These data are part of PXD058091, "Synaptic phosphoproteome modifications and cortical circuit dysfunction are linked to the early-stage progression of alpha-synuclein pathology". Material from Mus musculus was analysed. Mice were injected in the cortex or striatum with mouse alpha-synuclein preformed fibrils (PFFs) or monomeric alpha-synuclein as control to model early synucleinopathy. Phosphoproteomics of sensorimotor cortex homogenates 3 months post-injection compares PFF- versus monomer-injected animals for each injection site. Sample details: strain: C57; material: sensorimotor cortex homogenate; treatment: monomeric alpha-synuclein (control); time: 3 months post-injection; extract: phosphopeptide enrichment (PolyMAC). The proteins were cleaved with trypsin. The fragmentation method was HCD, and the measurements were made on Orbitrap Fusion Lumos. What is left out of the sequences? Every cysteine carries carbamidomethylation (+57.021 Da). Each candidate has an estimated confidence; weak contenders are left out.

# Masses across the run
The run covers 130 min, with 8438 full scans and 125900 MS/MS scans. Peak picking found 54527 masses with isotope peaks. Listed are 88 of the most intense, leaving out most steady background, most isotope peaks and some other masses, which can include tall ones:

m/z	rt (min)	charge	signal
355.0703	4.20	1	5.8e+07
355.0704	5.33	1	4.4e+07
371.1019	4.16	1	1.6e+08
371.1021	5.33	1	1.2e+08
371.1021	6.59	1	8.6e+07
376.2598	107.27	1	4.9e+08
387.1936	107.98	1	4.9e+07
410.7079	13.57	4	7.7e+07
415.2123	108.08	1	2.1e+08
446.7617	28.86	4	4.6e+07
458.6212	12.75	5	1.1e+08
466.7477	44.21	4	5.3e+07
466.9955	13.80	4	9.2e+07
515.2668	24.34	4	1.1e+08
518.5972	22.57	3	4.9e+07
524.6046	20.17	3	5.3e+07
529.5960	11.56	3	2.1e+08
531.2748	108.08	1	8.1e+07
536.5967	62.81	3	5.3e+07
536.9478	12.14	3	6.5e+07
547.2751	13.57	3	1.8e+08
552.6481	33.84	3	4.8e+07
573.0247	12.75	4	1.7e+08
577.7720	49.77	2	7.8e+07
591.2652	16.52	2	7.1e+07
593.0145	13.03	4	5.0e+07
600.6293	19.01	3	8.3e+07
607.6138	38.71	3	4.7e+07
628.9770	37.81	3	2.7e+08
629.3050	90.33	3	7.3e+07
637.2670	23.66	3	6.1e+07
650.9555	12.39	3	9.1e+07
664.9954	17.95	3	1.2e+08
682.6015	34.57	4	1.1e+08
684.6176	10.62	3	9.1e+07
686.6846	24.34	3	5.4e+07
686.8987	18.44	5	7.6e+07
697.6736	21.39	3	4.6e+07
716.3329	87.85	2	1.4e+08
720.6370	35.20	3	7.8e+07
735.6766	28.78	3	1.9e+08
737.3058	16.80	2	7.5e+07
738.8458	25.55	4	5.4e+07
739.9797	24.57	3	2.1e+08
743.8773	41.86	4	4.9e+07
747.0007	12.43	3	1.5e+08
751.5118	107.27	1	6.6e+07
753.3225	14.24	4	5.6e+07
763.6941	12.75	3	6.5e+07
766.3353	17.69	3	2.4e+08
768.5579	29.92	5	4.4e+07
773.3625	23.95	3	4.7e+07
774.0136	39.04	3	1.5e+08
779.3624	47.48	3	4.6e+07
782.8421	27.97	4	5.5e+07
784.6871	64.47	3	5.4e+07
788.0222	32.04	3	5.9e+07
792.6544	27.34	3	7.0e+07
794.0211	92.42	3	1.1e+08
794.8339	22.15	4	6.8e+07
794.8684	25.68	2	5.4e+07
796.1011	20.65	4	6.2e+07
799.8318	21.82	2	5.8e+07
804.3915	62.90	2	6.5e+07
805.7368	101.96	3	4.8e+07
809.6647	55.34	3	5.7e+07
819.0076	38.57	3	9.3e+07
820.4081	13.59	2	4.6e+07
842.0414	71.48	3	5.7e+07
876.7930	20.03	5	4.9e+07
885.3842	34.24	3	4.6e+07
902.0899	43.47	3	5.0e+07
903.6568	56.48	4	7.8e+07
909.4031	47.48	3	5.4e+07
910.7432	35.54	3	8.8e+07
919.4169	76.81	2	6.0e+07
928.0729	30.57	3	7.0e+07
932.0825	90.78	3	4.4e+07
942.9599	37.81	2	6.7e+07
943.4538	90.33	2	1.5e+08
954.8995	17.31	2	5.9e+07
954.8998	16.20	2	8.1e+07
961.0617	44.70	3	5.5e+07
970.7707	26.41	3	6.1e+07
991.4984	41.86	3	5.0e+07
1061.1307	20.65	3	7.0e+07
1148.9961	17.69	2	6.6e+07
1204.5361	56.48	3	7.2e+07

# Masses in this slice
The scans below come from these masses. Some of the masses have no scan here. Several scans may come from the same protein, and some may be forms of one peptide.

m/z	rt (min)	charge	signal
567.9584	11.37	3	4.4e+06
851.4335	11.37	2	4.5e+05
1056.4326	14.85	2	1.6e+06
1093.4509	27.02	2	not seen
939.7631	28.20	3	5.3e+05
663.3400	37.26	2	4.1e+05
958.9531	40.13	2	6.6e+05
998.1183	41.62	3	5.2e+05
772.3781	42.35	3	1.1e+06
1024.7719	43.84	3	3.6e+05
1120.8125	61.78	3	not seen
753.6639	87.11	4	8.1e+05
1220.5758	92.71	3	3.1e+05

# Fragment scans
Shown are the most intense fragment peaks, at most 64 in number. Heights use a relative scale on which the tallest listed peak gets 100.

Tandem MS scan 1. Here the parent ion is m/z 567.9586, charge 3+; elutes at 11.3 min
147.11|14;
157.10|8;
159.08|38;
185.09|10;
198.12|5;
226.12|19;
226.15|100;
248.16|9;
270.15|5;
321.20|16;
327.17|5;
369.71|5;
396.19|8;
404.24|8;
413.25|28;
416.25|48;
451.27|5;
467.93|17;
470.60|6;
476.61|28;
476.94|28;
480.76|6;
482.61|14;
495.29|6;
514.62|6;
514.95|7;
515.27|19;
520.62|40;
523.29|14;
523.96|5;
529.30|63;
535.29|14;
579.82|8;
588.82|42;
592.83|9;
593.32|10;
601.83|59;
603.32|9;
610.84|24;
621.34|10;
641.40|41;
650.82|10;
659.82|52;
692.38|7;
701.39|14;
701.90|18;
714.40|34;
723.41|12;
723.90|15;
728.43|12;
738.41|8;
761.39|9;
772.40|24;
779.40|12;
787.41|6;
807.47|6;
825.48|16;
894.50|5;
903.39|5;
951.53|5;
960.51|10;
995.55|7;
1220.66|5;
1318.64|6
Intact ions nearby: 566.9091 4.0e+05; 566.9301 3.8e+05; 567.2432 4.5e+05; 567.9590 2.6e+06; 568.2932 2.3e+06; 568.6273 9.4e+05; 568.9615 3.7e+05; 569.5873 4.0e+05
Call: SAPKPQTS[Phospho]PSPKPATK (90%); or SAPKPQT[Phospho]SPSPKPATK (5%)
Too few site-determining ions to place the modification firmly.
Peak annotations (top candidate): 147.11 y1, 159.08 b2, 248.16 y2, 270.15 int(PAT), 321.20 y6^2, 327.17 int(PQT), 404.24 y8-18^2, 413.25 y8^2, 416.25 y4, 451.27 int(PKPQ), 495.29 int(PKPAT), 515.27 y14^3, 535.29 p-98^3, 610.84 y12-98^2, 641.40 y6, 650.82 y12-18^2, 659.82 y12^2, 692.38 b7-18, 723.41 y14-98^2, 728.43 y7, 772.40 y14^2, 779.40 b8-98, 807.47 y8-18, 825.48 y8, 894.50 y9-98, 995.55 y10-98, 1220.66 y12-98, 1318.64 y12

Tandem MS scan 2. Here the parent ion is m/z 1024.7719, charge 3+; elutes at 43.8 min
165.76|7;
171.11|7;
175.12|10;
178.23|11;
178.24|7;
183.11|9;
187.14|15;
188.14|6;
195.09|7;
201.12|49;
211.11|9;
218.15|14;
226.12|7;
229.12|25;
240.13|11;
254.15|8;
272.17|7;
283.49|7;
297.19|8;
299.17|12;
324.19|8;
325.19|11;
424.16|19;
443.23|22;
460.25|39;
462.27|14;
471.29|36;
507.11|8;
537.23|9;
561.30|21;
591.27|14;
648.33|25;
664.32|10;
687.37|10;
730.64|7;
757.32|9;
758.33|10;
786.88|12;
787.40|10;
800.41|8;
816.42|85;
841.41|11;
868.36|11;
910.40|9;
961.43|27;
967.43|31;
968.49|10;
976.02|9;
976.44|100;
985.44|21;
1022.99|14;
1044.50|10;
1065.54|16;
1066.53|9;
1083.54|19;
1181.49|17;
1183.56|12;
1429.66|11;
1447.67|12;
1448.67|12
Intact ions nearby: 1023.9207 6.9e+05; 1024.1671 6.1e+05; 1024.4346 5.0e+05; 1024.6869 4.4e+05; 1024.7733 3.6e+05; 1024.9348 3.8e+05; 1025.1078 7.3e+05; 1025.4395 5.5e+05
Call: EVLGQQGYIGHGGDPSS[Phospho]EPTS[Phospho]PASTPSTR (40%); or EVLGQQGYIGHGGDPS[Phospho]SEPTS[Phospho]PASTPSTR (25%); or EVLGQQGY[Phospho]IGHGGDPSSEPTS[Phospho]PASTPSTR (10%); or EVLGQQGYIGHGGDPSS[Phospho]EPT[Phospho]SPASTPSTR (5%); or another sequence or form (20%)
Too few site-determining ions to place the modification firmly.
Peak annotations (top candidate): 175.12 y1, 201.12 a2, 211.11 b2-18, 229.12 b2, 299.17 int(LGQ), 324.19 b3-18, 443.23 y4-17, 460.25 y4, 561.30 y5, 648.33 y6, 816.42 y8, 868.36 y17-98^2, 1083.54 y11-98

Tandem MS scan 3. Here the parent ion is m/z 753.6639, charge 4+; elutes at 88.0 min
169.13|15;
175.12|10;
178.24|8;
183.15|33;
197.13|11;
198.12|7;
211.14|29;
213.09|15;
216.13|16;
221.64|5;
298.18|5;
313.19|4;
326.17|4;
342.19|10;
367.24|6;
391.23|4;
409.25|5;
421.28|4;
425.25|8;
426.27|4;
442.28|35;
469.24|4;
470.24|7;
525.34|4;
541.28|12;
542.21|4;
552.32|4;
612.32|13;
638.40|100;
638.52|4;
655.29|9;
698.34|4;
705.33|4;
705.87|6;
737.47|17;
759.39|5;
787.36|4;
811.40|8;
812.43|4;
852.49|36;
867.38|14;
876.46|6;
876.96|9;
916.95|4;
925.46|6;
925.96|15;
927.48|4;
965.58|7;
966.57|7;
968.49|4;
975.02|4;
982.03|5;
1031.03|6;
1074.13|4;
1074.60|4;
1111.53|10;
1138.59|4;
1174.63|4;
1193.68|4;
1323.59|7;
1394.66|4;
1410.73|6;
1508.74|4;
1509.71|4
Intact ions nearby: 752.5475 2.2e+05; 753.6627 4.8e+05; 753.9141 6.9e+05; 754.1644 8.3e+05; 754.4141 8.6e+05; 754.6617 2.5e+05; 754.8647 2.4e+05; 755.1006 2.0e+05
Call: SKPIPIMPAS[Phospho]PQKGHAVNLLDVPVPVAR (90%)
Peak annotations: 169.13 int(VP-28), 175.12 y1, 183.15 int(PI-28), 197.13 int(VP), 198.12 b2-18, 211.14 int(PI), 216.13 b2, 221.64 y4^2, 313.19 b3, 342.19 int(PIM), 367.24 int(VPVA), 409.25 b4-17, 421.28 int(PIPI), 425.25 y4-17, 426.27 b4, 442.28 y4, 638.40 y6, 737.47 y7, 852.49 y8, 965.58 y9, 1410.73 b27-17^2

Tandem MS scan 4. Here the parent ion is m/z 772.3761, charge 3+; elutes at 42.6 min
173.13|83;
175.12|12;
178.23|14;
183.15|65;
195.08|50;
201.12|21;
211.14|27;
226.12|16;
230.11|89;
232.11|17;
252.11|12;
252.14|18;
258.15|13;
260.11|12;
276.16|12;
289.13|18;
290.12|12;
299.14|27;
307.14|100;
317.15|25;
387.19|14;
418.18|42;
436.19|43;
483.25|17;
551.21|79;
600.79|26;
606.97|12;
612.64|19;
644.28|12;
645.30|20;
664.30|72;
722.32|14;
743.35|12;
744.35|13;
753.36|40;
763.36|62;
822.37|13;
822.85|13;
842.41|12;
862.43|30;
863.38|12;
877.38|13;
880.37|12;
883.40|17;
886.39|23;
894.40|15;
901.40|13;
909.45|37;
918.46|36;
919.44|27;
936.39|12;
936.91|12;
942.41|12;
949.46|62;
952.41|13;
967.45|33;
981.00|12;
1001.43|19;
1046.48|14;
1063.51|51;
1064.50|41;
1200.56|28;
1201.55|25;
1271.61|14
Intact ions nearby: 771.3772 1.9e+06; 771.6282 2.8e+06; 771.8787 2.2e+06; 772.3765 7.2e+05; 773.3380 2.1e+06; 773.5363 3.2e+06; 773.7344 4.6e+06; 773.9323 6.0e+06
Call: unknown

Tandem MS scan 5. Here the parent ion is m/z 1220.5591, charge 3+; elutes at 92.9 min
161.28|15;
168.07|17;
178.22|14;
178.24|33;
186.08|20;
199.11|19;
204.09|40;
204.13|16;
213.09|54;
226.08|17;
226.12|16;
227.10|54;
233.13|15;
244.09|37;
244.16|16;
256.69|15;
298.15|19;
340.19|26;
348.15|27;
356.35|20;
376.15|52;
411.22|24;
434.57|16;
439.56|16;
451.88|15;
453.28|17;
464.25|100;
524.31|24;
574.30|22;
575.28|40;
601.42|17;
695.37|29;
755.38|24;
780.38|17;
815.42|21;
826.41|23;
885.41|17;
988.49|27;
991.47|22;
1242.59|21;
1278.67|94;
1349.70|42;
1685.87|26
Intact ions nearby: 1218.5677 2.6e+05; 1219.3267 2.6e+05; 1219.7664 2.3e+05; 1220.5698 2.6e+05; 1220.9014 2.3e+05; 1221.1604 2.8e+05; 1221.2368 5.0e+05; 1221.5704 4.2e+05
Call: not identified

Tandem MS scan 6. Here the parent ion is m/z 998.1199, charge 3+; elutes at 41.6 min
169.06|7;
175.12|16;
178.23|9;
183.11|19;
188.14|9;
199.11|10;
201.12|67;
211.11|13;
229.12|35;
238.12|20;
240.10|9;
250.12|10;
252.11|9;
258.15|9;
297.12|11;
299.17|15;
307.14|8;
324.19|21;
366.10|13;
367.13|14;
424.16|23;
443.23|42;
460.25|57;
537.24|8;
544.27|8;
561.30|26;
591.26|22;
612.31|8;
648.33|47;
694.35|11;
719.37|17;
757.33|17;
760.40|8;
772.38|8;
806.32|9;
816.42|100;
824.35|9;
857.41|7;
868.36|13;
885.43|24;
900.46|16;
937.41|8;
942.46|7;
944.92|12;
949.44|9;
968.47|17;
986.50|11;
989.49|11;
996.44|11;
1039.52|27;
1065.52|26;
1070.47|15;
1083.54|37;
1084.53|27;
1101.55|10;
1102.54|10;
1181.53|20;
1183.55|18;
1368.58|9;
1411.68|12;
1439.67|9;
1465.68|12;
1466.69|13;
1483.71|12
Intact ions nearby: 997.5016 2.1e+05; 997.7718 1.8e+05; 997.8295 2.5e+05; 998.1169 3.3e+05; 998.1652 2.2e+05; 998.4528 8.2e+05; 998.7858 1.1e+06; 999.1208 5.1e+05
Call: EVLGQQGYIGHGGDPSSEPTS[Phospho]PASTPSTR (85%); or another sequence or form (15%)
Peak annotations: 175.12 y1, 199.11 int(PT), 201.12 a2, 211.11 b2-18, 229.12 b2, 252.11 int(GHG), 299.17 int(LGQ), 324.19 b3-18, 366.10 int(PTS[Phospho]), 367.13 int(HGGD), 443.23 y4-17, 460.25 y4, 544.27 y5-17, 561.30 y5, 591.26 y11^2, 648.33 y6, 694.35 b7-18, 719.37 y7, 816.42 y8, 857.41 b8-18, 868.36 y17-18^2, 986.50 y10-98, 1083.54 y11-98, 1181.53 y11, 1483.71 y15-98

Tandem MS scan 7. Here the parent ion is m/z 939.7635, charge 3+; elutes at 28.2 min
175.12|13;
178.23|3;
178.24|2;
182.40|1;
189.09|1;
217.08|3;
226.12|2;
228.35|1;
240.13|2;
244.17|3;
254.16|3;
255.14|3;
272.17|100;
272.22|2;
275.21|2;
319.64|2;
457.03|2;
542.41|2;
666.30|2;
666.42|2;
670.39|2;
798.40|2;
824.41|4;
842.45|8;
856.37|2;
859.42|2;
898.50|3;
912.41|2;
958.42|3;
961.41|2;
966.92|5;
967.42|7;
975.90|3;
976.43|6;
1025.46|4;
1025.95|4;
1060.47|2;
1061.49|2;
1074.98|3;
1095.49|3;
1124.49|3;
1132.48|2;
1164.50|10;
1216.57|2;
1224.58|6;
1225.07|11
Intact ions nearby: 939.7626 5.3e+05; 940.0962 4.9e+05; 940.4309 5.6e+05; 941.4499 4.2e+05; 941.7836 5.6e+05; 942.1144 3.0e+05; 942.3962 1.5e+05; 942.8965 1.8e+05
Call: SESGTNPREHS[Phospho]PSESEKEVVIADPR (60%); or SESGTNPREHSPSES[Phospho]EKEVVIADPR (15%); or SESGTNPREHSPS[Phospho]ESEKEVVIADPR (10%)
Too few site-determining ions to place the modification firmly.
Peak annotations (top candidate): 175.12 y1, 189.09 a2, 217.08 b2, 254.16 y2-18, 255.14 y2-17, 272.17 y2, 670.39 y6, 898.50 y8, 958.42 b9, 1025.46 b19-98^2, 1095.49 b10, 1164.50 b11-98, 1224.58 b23-98^2, 1225.07 b23-98^2+i

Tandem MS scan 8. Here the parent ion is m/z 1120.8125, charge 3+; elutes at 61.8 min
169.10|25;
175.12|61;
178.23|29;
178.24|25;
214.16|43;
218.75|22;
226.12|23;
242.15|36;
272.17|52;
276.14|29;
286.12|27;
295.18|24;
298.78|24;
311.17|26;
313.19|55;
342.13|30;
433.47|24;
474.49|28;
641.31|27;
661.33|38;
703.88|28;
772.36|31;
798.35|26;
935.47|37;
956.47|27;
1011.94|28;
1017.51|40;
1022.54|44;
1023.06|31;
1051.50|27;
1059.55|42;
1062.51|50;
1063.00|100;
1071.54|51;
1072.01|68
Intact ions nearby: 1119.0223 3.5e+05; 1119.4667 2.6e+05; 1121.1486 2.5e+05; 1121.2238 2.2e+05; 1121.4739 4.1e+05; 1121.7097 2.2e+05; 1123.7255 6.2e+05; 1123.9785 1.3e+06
Call: QLAPGMVQQMQS[Phospho]VCSDCNGEGEVINEKDR selected as M+1 (25%); or QLAPGMVQQMQSVCS[Phospho]DCNGEGEVINEKDR selected as M+1 (25%); or QLAPGMVQQMQS[Phospho]VCSDCN[Deamidated]GEGEVINEKDR (5%); or another sequence or form (45%)
Peak annotations (top candidate): 175.12 y1, 214.16 a2, 242.15 b2, 295.18 b3-18, 313.19 b3, 641.31 int(PGMVQQ), 661.33 y5, 935.47 b9-18, 1059.55 y9

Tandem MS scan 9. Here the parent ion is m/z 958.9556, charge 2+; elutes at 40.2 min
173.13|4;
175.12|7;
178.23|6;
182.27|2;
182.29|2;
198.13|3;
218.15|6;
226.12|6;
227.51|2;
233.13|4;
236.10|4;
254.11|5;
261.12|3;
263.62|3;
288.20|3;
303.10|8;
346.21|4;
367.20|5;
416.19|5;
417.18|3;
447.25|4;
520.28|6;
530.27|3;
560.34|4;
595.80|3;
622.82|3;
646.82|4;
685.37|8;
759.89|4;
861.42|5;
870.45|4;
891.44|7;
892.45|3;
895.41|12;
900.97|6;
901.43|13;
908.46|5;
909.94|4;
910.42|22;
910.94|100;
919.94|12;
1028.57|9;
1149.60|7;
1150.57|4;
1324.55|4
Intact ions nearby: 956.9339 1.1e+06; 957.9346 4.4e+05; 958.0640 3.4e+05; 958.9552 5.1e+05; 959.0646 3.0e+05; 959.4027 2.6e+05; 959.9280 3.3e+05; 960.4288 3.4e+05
Call: YPSSISSS[Phospho]PQKDLTQAK (40%); or YPSS[Phospho]ISSSPQKDLTQAK (15%); or YPSSISS[Phospho]SPQKDLTQAK (10%); or YPSSIS[Phospho]SSPQKDLTQAK (10%); or another sequence or form (25%)
Too few site-determining ions to place the modification firmly.
Peak annotations (top candidate): 218.15 y2, 233.13 a2, 261.12 b2, 346.21 y3, 417.18 b4-18, 447.25 y4, 530.27 b5-18, 560.34 y5, 1028.57 y9

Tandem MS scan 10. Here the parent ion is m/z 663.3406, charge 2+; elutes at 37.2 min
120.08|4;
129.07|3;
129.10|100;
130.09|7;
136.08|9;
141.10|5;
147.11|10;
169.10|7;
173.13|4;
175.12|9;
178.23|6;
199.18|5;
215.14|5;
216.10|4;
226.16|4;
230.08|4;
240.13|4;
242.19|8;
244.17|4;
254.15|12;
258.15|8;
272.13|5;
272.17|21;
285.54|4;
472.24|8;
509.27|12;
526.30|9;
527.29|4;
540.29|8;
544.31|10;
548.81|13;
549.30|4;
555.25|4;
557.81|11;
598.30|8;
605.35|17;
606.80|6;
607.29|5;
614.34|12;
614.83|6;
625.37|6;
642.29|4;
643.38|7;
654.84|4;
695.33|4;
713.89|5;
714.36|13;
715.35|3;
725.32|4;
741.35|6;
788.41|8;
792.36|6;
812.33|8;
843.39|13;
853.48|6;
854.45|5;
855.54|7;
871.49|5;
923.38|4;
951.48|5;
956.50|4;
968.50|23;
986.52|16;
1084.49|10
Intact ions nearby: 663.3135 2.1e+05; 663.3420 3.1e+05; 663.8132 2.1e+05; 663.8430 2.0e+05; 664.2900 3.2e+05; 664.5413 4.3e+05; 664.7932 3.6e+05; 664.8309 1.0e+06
Call: IKDDIVSS[Phospho]LQK (85%); or IKDDIVS[Phospho]SLQK (10%)
Too few site-determining ions to place the modification firmly.
Peak annotations (top candidate): 129.10 y1-18, 130.09 y1-17, 147.11 y1, 242.19 b2, 258.15 y2-17, 472.24 b4, 544.31 y5-98, 555.25 y4, 557.81 y10-98^2, 643.38 y6-98, 741.35 y6, 871.49 y8-98, 986.52 y9-98, 1084.49 y9

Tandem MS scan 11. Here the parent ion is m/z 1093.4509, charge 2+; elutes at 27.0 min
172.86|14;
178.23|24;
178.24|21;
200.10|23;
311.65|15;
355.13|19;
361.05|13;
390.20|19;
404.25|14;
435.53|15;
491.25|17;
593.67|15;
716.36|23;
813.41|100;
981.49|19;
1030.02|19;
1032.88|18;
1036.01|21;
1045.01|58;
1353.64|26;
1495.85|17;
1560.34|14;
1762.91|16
Call: AQENYEGGEEVS[Phospho]PPQTKDQ (90%)
Peak annotations: 200.10 b2, 390.20 y3, 491.25 y4, 716.36 y6, 813.41 y7, 981.49 y9-98, 1353.64 y13-98

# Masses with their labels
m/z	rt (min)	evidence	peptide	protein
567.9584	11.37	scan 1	SAPKPQTS[Phospho]PSPKPATK (site uncertain)	Cap1
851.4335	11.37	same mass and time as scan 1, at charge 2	SAPKPQTS[Phospho]PSPKPATK (site uncertain)	Cap1
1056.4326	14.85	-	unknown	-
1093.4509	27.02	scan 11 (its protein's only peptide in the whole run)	AQENYEGGEEVS[Phospho]PPQTKDQ	a variant or close relative of Usp9x (rests on one peptide)
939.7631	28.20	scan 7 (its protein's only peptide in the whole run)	SESGTNPREHS[Phospho]PSESEKEVVIADPR (site uncertain)	Nfx1 (rests on one peptide)
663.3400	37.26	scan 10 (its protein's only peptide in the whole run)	IKDDIVSS[Phospho]LQK (site uncertain)	Fam81a (rests on one peptide)
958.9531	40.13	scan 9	YPSSISSS[Phospho]PQKDLTQAK (only a guess)	Ubap2l, if the peptide is right
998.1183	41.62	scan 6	EVLGQQGYIGHGGDPSSEPTS[Phospho]PASTPSTR	Trim46
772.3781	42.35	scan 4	unknown	-
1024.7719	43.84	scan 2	EVLGQQGYIGHGGDPSS[Phospho]EPTS[Phospho]PASTPSTR (only a guess)	Trim46, if the peptide is right
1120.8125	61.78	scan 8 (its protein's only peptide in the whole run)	QLAPGMVQQMQS[Phospho]VCSDCNGEGEVINEKDR selected as M+1 (only a guess)	Dnaja2, if the peptide is right (rests on one peptide)
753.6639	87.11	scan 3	SKPIPIMPAS[Phospho]PQKGHAVNLLDVPVPVAR	Dnm1l
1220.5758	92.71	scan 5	unknown	-